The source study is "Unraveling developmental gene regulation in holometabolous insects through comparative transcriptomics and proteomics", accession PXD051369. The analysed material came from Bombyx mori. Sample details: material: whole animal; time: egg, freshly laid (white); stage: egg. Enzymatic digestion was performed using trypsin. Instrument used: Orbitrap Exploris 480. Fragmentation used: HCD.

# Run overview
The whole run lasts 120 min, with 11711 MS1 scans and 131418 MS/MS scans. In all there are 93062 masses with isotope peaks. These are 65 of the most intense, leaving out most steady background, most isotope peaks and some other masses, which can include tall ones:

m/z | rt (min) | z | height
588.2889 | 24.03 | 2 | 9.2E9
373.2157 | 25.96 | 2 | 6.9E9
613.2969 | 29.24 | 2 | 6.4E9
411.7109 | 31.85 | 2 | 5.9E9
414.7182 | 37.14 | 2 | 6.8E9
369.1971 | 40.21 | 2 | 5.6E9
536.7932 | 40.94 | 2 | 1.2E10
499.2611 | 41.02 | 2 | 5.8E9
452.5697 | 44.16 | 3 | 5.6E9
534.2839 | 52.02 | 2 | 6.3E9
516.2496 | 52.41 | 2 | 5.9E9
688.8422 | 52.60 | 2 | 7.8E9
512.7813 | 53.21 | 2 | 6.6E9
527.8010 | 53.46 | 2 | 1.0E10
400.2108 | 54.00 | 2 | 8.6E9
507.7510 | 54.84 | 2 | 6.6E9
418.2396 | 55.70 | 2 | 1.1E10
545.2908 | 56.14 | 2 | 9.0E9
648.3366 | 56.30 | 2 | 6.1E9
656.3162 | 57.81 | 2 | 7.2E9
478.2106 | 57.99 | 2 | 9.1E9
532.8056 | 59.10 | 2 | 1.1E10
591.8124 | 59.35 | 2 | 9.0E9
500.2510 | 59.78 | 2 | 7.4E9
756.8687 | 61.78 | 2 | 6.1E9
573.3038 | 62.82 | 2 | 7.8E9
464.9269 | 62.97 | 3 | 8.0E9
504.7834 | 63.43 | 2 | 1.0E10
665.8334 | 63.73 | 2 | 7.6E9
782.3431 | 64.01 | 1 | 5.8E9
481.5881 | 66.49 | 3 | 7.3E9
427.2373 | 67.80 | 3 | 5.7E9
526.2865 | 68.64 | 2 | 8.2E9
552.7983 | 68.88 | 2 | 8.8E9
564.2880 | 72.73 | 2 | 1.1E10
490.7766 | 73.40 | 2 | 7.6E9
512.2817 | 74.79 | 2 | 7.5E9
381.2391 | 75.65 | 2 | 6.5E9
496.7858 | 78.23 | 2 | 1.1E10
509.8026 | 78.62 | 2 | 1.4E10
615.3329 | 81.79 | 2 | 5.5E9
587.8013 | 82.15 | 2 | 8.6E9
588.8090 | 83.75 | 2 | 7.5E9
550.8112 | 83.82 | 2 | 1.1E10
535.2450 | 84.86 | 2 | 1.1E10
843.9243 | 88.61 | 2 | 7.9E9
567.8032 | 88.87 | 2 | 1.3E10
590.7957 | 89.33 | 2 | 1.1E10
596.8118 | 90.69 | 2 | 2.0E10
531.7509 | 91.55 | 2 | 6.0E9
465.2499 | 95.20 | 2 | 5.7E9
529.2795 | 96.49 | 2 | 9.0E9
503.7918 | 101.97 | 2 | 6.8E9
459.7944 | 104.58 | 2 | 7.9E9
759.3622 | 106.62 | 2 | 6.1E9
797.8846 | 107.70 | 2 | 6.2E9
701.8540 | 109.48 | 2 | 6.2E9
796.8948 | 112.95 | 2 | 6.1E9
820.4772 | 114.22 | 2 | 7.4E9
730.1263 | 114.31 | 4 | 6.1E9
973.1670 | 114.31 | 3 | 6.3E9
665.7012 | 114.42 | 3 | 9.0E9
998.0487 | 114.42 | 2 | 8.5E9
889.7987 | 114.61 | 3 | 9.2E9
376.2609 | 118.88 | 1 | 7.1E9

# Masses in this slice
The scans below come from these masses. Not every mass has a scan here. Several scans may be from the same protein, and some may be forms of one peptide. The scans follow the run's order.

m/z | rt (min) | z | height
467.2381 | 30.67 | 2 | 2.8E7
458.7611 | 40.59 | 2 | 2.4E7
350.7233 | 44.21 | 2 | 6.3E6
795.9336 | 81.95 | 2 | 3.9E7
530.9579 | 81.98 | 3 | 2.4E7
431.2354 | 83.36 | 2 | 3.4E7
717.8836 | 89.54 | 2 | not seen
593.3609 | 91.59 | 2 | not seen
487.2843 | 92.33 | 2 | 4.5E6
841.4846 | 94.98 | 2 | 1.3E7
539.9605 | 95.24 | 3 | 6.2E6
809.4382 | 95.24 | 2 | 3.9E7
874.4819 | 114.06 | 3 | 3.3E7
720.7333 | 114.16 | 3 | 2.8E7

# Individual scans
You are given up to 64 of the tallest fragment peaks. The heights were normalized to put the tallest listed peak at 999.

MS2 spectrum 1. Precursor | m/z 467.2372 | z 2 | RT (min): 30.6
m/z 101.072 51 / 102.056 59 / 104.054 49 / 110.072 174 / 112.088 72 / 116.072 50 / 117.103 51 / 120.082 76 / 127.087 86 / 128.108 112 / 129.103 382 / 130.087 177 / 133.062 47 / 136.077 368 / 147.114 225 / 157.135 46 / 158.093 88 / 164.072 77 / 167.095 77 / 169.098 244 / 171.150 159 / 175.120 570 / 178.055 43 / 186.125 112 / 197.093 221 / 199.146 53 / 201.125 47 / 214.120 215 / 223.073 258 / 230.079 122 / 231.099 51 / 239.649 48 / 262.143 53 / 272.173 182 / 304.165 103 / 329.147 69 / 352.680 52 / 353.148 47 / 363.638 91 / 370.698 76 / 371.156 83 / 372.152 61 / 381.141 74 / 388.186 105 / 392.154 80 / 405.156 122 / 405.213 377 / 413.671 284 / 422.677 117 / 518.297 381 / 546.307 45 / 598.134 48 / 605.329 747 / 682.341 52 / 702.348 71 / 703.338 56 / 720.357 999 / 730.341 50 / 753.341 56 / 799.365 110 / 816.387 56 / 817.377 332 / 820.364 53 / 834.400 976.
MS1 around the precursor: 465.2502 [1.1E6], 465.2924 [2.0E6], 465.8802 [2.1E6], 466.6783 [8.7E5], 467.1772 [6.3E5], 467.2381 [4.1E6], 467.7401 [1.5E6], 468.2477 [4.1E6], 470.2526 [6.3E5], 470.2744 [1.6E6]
Candidate: VNDSLTER, very high, 99%
Peak annotations: immonium E at 102.056; immonium R-17 at 112.088; y1-17 at 158.093; y1 at 175.120; a2 at 186.125; b2-17 at 197.093; internal SL at 201.125; b2 at 214.120; internal ND at 230.079; internal TE at 231.099; y2 at 304.165; b3 at 329.147; y3-17 at 388.186; y3 at 405.213; y4 at 518.297; y5 at 605.329; y6-18 at 702.348; y6 at 720.357; y7-18 at 816.387; y7-17 at 817.377; y7 at 834.400

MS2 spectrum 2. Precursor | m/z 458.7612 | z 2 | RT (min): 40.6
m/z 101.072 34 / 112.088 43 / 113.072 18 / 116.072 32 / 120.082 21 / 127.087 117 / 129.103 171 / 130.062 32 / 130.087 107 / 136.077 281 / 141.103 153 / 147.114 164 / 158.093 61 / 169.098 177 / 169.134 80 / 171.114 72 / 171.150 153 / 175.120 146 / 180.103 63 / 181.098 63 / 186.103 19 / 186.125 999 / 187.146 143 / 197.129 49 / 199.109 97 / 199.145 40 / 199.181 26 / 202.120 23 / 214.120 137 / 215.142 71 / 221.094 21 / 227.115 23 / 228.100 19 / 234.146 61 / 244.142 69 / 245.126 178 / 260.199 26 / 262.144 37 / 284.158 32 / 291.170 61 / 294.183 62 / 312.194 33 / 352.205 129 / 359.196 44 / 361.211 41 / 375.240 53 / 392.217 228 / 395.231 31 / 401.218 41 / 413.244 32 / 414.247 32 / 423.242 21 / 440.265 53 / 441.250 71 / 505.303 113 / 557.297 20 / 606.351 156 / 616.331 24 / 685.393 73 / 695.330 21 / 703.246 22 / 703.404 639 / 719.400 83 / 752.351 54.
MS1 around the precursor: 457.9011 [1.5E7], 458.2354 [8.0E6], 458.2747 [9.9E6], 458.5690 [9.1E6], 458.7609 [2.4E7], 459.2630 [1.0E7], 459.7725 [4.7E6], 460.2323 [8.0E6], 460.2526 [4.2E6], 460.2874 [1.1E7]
Candidate: NVPTITGSK, very high, 99%
Peak annotations: y1-18 at 129.103; y1-17 at 130.087; y1 at 147.114; internal VP-28 at 169.134; internal PT-28 at 171.114; internal PT-18 at 181.098; a2 at 186.125; internal TI-28 at 187.146; internal VP at 197.129; internal PT at 199.109; b2 at 214.120; internal TI at 215.142; y2 at 234.146; y3 at 291.170; internal PTI-18 at 294.183; internal PTI at 312.194; y7(2+) at 352.205; internal ITGS at 359.196; y4 at 392.217; internal PTIT at 413.244; y5 at 505.303; internal PTITGS at 557.297; y6 at 606.351; y7-18 at 685.393; y7 at 703.404

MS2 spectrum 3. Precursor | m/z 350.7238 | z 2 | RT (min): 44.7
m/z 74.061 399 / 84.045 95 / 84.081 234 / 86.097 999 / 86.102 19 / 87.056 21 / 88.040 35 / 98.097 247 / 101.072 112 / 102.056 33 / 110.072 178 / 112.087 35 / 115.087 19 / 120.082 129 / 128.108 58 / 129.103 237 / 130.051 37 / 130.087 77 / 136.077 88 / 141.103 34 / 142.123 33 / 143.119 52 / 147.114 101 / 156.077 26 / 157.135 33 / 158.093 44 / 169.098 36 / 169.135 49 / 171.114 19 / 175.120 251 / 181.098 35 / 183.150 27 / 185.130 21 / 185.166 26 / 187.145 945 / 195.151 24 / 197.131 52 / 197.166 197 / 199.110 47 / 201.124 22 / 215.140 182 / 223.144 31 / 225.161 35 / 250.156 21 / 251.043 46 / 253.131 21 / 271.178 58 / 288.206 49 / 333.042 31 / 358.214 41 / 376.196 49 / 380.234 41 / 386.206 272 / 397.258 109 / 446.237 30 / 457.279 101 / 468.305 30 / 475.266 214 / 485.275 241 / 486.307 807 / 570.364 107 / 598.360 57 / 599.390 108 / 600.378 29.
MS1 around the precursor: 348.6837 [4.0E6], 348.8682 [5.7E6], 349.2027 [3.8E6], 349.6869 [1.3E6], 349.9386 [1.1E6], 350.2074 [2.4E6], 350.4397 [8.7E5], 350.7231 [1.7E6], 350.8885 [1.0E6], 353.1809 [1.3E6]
Candidate: unknown

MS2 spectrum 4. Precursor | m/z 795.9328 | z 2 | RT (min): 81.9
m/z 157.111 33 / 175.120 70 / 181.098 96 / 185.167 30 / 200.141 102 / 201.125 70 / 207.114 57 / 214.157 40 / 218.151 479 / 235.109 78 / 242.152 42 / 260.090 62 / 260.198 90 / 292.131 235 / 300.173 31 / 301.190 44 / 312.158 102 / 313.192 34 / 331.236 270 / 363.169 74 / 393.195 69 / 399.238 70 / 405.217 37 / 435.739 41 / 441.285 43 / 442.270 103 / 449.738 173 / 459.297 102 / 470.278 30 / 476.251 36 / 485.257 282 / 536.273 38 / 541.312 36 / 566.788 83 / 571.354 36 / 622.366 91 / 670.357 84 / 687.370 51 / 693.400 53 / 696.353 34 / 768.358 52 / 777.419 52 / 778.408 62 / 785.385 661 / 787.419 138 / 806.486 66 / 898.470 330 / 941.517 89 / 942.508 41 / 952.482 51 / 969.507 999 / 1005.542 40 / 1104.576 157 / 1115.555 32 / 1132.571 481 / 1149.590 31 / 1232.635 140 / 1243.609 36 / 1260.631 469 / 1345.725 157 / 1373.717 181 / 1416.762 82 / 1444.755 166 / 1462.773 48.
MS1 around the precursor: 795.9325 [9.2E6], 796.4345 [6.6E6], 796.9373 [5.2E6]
Candidate: RIEAAEDIAYQLAK, very high, 99%
Peak annotations: y2-18 at 200.141; y2-17 at 201.125; internal AY-28 at 207.114; internal QL-28 at 214.157; y2 at 218.151; internal AY at 235.109; internal QL at 242.152; internal YQ at 292.131; y3 at 331.236; internal AYQ at 363.169; b7(2+) at 393.195; b3 at 399.238; internal YQL at 405.217; y4-18 at 441.285; y4-17 at 442.270; b8(2+) at 449.738; y4 at 459.297; b4 at 470.278; b9-18(2+) at 476.251; b9(2+) at 485.257; b5 at 541.312; b10(2+) at 566.788; y5 at 622.366; b6 at 670.357; y6 at 693.400; b7-17 at 768.358; b7 at 785.385; precursor-17(2+) at 787.419; y7 at 806.486; b8 at 898.470; a9 at 941.517; b9-17 at 952.482; b9 at 969.507; y10-17 at 1104.576; b10-17 at 1115.555; b10 at 1132.571; a11 at 1232.635; b11-17 at 1243.609; b11 at 1260.631; a12 at 1345.725; b12 at 1373.717; a13 at 1416.762; b13 at 1444.755

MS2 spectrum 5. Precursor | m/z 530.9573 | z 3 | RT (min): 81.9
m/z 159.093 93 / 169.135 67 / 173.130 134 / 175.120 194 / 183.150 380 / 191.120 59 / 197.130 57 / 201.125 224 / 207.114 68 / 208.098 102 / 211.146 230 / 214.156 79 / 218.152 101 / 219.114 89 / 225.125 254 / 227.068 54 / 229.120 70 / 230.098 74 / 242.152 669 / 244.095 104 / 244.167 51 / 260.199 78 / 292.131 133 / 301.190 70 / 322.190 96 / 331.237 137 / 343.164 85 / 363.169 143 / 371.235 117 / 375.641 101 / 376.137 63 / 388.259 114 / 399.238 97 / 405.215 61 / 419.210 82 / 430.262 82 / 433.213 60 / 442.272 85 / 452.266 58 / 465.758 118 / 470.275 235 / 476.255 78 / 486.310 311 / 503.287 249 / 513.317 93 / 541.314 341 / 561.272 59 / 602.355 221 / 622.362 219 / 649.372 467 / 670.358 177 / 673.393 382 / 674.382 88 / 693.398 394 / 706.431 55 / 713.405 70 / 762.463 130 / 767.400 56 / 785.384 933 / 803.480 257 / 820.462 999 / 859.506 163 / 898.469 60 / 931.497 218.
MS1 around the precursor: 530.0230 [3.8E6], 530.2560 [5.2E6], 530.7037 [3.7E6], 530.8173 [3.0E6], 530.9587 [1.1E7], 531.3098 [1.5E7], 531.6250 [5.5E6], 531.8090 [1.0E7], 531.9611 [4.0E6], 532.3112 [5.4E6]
Same neutral mass as scan 4, at another charge and at about the same time. The peaks in common include scan 4's b5, b6, b7, b8, y2, y3, y5 and y6.
Candidate: RIEAAEDIAYQLAK, very high, 99%
Peak annotations: b3-18(2+) at 191.120; y2-17 at 201.125; y2 at 218.152; y3 at 331.237; internal AYQ at 363.169; b3 at 399.238; internal YQL at 405.215; y4-17 at 442.272; b4-18 at 452.266; b4 at 470.275; b9-18(2+) at 476.255; a5 at 513.317; b5 at 541.314; y5 at 622.362; b6 at 670.358; y6 at 693.398; b7 at 785.384; b8 at 898.469

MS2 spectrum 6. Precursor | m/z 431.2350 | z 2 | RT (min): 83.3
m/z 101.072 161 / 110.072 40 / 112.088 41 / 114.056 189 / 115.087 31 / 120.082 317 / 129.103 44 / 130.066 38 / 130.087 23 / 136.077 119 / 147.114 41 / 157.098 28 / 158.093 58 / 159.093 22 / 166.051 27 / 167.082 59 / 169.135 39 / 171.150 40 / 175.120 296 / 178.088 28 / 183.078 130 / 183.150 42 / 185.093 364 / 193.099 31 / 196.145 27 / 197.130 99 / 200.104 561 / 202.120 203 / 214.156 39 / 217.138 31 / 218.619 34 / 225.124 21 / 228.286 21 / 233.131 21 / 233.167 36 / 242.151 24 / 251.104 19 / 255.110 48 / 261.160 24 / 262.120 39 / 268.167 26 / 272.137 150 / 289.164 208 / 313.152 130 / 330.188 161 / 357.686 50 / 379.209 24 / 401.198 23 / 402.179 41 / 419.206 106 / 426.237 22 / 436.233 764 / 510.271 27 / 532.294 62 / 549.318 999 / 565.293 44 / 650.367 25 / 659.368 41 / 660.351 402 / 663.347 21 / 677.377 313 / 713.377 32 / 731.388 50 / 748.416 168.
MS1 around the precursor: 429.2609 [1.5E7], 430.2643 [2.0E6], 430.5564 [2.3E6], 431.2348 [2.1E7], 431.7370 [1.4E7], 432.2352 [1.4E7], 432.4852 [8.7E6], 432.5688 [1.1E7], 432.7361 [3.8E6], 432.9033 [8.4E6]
Candidate: [Acetyl]-AAQLFNR, very high, 99%
Peak annotations: immonium Q at 101.072; immonium R-17 at 112.088; b1 at 114.056; immonium F at 120.082; a2 at 157.098; y1-17 at 158.093; b2-18 at 167.082; y1 at 175.120; b2 at 185.093; internal AQ at 200.104; internal QL-28 at 214.156; internal LF-28 at 233.167; internal QL at 242.151; internal LF at 261.160; internal FN at 262.120; y2-17 at 272.137; y2 at 289.164; b3 at 313.152; y3-17 at 419.206; b4 at 426.237; y3 at 436.233; y4-17 at 532.294; y4 at 549.318; y5-17 at 660.351; y5 at 677.377; y6-17 at 731.388; y6 at 748.416

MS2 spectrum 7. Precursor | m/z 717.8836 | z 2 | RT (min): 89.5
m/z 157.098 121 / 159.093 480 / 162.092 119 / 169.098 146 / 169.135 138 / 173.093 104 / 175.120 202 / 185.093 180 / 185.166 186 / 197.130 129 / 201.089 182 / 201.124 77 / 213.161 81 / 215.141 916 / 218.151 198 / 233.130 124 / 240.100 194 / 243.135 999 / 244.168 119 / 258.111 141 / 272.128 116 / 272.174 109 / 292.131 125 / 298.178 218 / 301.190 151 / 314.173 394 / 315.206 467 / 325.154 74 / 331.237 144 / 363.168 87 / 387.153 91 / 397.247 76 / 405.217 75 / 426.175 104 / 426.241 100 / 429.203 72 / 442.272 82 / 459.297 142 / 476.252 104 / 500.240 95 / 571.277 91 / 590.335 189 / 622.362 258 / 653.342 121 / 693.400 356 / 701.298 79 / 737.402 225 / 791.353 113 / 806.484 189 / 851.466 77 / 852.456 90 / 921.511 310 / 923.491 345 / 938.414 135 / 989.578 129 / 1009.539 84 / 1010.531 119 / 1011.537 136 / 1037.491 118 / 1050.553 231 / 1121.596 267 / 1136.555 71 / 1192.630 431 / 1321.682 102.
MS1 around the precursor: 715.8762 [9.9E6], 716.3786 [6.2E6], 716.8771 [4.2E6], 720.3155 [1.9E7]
Against scan 5, this peptide measures about 156.10 Da lighter. Recurring here: scan 5's y2, y3, y5 and y6. Moved by the same mass: scan 5's b3 to 243.135 (b2 here), b4 to 314.173 (b3 here).
Candidate: IEAAEDIAYQLAK, very high, 99%
Peak annotations: internal EA-28 at 173.093; internal EA at 201.089; y2-17 at 201.124; a2 at 215.141; y2 at 218.151; b2 at 243.135; internal EAA at 272.128; internal YQ at 292.131; b3 at 314.173; y3 at 331.237; internal AYQ at 363.168; internal AAED at 387.153; internal YQL at 405.217; internal AEDI at 429.203; y4-17 at 442.272; y4 at 459.297; internal IAYQ at 476.252; y5 at 622.362; y6 at 693.400; y7 at 806.484; y8 at 921.511; y9 at 1050.553; y10 at 1121.596; y11 at 1192.630; y12 at 1321.682

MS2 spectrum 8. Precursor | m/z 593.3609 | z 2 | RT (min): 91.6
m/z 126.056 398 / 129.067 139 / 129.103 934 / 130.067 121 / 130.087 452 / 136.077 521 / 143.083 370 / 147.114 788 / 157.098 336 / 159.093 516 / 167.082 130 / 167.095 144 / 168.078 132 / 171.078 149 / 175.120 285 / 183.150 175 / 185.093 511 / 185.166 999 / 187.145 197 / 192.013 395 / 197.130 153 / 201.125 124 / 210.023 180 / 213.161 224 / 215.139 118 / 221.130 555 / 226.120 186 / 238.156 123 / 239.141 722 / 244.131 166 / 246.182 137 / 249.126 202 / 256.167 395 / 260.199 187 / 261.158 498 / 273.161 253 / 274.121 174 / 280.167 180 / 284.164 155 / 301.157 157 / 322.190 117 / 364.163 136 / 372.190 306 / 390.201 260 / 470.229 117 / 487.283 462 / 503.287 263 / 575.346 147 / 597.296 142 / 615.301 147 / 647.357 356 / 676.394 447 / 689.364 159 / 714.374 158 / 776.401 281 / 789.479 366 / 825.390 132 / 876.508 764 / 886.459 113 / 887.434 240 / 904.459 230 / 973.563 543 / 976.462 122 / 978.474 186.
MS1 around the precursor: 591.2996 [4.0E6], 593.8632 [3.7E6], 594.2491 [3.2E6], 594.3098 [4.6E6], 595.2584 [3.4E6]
Candidate: VLPSITSEVLK, very high, 99%
Peak annotations: y1-18 at 129.103; y1-17 at 130.087; y1 at 147.114; a2 at 185.166; b2 at 213.161; y2 at 260.199; y9(2+) at 487.283; y5 at 575.346; internal PSITSE at 615.301; y6 at 676.394; y7 at 789.479; y8 at 876.508; y9 at 973.563

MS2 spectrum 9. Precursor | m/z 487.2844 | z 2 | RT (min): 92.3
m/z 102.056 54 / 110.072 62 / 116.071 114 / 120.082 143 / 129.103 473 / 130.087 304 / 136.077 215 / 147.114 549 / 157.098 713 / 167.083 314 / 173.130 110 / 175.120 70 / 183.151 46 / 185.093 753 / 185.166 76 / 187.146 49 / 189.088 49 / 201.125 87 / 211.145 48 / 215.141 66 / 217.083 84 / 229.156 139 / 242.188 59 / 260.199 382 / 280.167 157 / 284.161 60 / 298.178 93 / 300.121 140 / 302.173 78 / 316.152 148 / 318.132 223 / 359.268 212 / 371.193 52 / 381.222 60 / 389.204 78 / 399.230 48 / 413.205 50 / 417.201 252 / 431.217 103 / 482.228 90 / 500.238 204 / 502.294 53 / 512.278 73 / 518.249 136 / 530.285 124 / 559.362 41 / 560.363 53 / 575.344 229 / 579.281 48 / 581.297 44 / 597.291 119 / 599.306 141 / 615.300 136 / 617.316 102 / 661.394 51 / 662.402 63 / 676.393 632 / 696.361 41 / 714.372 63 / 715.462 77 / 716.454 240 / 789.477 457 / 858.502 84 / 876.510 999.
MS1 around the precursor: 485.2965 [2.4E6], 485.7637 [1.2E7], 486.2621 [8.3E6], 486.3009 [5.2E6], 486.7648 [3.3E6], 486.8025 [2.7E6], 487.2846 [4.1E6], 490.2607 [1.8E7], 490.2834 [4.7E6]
Relative to scan 8, this peptide measures about 212.15 Da lighter. Shared peaks include that scan's y1, y2, y5, y6, y7 and y8.
Candidate: PSITSEVLK, very high, 99%
Peak annotations: immonium E at 102.056; y1-18 at 129.103; y1-17 at 130.087; y1 at 147.114; a2 at 157.098; b2-18 at 167.083; internal SI-28 at 173.130; b2 at 185.093; internal IT-28 at 187.146; internal TS at 189.088; internal SI at 201.125; internal IT at 215.141; internal SE at 217.083; y2-18 at 242.188; y2 at 260.199; b3-18 at 280.167; internal SIT-18 at 284.161; b3 at 298.178; internal TSE-18 at 300.121; internal SIT at 302.173; internal SEV at 316.152; internal TSE at 318.132; y3 at 359.268; internal SITS at 389.204; b4 at 399.230; internal TSEV at 417.201; internal ITSE at 431.217; y5 at 575.344; b6-18 at 597.291; b6 at 615.300; y6 at 676.393; b7-18 at 696.361; b7 at 714.372; y7 at 789.477; y8-18 at 858.502; y8 at 876.510

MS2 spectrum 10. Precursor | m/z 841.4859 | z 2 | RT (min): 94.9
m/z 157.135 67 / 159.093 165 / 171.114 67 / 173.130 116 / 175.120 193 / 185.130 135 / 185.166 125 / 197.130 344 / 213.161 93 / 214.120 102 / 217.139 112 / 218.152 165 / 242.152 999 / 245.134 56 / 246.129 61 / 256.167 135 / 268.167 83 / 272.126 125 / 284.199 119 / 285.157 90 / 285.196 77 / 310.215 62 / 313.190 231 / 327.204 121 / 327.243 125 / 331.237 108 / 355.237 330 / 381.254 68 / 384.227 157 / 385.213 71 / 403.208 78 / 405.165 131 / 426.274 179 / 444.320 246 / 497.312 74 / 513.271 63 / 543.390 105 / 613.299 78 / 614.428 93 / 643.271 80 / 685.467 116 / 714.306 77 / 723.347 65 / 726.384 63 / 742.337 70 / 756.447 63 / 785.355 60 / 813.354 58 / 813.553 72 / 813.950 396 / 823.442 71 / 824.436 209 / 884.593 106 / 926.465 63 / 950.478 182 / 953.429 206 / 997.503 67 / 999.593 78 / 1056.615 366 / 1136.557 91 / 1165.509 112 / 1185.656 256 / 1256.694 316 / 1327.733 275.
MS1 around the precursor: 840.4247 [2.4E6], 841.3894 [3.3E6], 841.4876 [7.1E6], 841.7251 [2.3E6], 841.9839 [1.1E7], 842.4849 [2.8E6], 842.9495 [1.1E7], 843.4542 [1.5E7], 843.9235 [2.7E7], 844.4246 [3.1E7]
Candidate: AAVIAAEGDAQAAVLLAK, very high, 99%
Peak annotations: internal IA-28 at 157.135; internal AV at 171.114; internal IA at 185.130; internal VI-28 at 185.166; internal VI at 213.161; y2 at 218.152; b3 at 242.152; internal IAA at 256.167; internal AAE at 272.126; internal AVI at 284.199; a4 at 327.243; y3 at 331.237; b4 at 355.237; internal IAAE at 385.213; b5 at 426.274; y4 at 444.320; b6 at 497.312; y5 at 543.390; y6 at 614.428; y7 at 685.467; b11 at 997.503; y10 at 999.593; y11 at 1056.615; y12 at 1185.656; y13 at 1256.694; y14 at 1327.733

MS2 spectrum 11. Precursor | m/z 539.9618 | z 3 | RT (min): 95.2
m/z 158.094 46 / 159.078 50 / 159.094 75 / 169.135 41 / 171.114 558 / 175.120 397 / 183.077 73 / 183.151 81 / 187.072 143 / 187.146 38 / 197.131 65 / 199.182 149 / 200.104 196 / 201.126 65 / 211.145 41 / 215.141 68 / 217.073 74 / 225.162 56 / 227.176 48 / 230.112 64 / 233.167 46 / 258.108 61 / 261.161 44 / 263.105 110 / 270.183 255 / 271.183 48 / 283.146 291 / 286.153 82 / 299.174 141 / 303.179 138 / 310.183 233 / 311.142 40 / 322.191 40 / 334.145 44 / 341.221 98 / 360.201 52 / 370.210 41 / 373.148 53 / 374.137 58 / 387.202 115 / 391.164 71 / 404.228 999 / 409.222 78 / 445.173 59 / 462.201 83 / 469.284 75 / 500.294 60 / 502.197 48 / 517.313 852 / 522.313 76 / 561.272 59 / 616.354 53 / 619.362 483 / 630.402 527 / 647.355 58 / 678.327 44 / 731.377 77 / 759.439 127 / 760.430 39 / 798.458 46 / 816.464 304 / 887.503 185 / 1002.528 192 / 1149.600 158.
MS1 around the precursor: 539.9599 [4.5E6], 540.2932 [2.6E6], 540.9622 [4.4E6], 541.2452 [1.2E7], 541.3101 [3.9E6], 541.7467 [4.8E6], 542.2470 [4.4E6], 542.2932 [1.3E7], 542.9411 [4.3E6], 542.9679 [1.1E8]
Candidate: AVVAQFDAGELITQR, very high, 99%
Peak annotations: y1-17 at 158.094; internal DA-28 at 159.078; b2 at 171.114; y1 at 175.120; internal DA at 187.072; internal IT-28 at 187.146; internal IT-18 at 197.131; internal LI-28 at 199.182; internal AQ at 200.104; internal IT at 215.141; internal LI at 227.176; internal AGE at 258.108; internal FD at 263.105; b3 at 270.183; y2-17 at 286.153; internal VAQ at 299.174; y2 at 303.179; internal FDA at 334.145; b4 at 341.221; y3-17 at 387.202; internal QFD at 391.164; y3 at 404.228; internal AQFD at 462.201; b5 at 469.284; y4 at 517.313; b6 at 616.354; y5 at 630.402; b7 at 731.377; y6 at 759.439; y7-18 at 798.458; y7 at 816.464; y8 at 887.503; y9 at 1002.528; y10 at 1149.600

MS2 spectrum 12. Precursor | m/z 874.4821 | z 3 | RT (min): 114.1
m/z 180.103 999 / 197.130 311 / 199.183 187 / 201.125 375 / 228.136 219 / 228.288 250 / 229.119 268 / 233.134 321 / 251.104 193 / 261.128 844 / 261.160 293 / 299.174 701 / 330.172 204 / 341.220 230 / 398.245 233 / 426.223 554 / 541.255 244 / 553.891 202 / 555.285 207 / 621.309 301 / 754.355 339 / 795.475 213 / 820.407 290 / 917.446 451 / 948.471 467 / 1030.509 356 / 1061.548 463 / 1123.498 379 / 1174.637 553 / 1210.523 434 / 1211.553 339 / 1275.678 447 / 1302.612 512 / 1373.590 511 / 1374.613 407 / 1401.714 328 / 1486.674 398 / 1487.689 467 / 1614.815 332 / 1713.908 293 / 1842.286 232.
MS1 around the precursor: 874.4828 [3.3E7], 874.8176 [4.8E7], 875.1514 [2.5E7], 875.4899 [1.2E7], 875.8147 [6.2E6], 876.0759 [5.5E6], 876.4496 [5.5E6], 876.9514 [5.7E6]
Candidate: IGQVGLGVALVGGVVNSALYNVDGGHR, high, 90%
Peak annotations: internal GLG at 228.136; b3 at 299.174; internal LGVA at 341.220; b4 at 398.245; y4 at 426.223; y5 at 541.255; y7 at 754.355; b9 at 795.475; y8 at 917.446; y9 at 1030.509; y12 at 1302.612; y13 at 1401.714; y16 at 1614.815; y17 at 1713.908

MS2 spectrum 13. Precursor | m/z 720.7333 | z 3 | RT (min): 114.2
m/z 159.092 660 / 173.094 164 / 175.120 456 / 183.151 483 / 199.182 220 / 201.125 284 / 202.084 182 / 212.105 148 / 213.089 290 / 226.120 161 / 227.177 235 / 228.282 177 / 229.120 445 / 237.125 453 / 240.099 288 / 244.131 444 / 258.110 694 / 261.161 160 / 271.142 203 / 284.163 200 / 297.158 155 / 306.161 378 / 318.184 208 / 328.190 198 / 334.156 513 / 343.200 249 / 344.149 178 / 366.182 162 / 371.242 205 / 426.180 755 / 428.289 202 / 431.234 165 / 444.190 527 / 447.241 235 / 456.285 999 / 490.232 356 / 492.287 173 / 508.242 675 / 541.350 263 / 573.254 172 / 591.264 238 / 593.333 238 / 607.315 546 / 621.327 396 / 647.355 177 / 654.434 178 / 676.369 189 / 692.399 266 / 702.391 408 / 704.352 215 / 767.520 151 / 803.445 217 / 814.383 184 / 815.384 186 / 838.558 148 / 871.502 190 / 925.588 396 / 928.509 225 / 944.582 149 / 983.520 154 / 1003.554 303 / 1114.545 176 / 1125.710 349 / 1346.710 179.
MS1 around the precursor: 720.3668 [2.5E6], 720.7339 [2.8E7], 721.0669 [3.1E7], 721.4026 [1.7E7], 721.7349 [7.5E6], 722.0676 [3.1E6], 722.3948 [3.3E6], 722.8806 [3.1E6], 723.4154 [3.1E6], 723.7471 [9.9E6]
Candidate: AAQFGLILDDISITHLTFGK, high, 90%
Peak annotations: b3 at 271.142; y6 at 702.391; y7 at 803.445; y9 at 1003.554; y12 at 1346.710

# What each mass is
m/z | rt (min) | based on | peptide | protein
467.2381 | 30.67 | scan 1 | VNDSLTER | Prohibitin (Q2F5J2)
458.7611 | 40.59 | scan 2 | NVPTITGSK | Prohibitin (Q2F5J2)
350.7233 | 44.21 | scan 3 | unknown | -
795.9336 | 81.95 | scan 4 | RIEAAEDIAYQLAK | Prohibitin (Q2F5J2)
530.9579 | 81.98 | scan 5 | RIEAAEDIAYQLAK | Prohibitin (Q2F5J2)
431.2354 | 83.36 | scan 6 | [Acetyl]-AAQLFNR | Prohibitin (Q2F5J2)
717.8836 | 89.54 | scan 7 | IEAAEDIAYQLAK | Prohibitin (Q2F5J2)
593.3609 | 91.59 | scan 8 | VLPSITSEVLK | Prohibitin (Q2F5J2)
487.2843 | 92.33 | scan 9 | PSITSEVLK | Prohibitin (Q2F5J2)
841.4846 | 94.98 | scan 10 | AAVIAAEGDAQAAVLLAK | Prohibitin (Q2F5J2)
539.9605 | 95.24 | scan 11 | AVVAQFDAGELITQR | Prohibitin (Q2F5J2)
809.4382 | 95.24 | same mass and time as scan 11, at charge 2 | AVVAQFDAGELITQR | Prohibitin (Q2F5J2)
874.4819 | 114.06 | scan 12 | IGQVGLGVALVGGVVNSALYNVDGGHR | Prohibitin (Q2F5J2)
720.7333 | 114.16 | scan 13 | AAQFGLILDDISITHLTFGK | Prohibitin (Q2F5J2)

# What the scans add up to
- Scans 1, 2, 4, 5, 6, 7, 8, 9, 10, 11, 12 and 13: 11 peptides of Prohibitin (692987, Q2F5J2). These scans cover residues 2-35, 75-83, 118-143, 150-177, 209-226 and 240-253 of its 274 residues.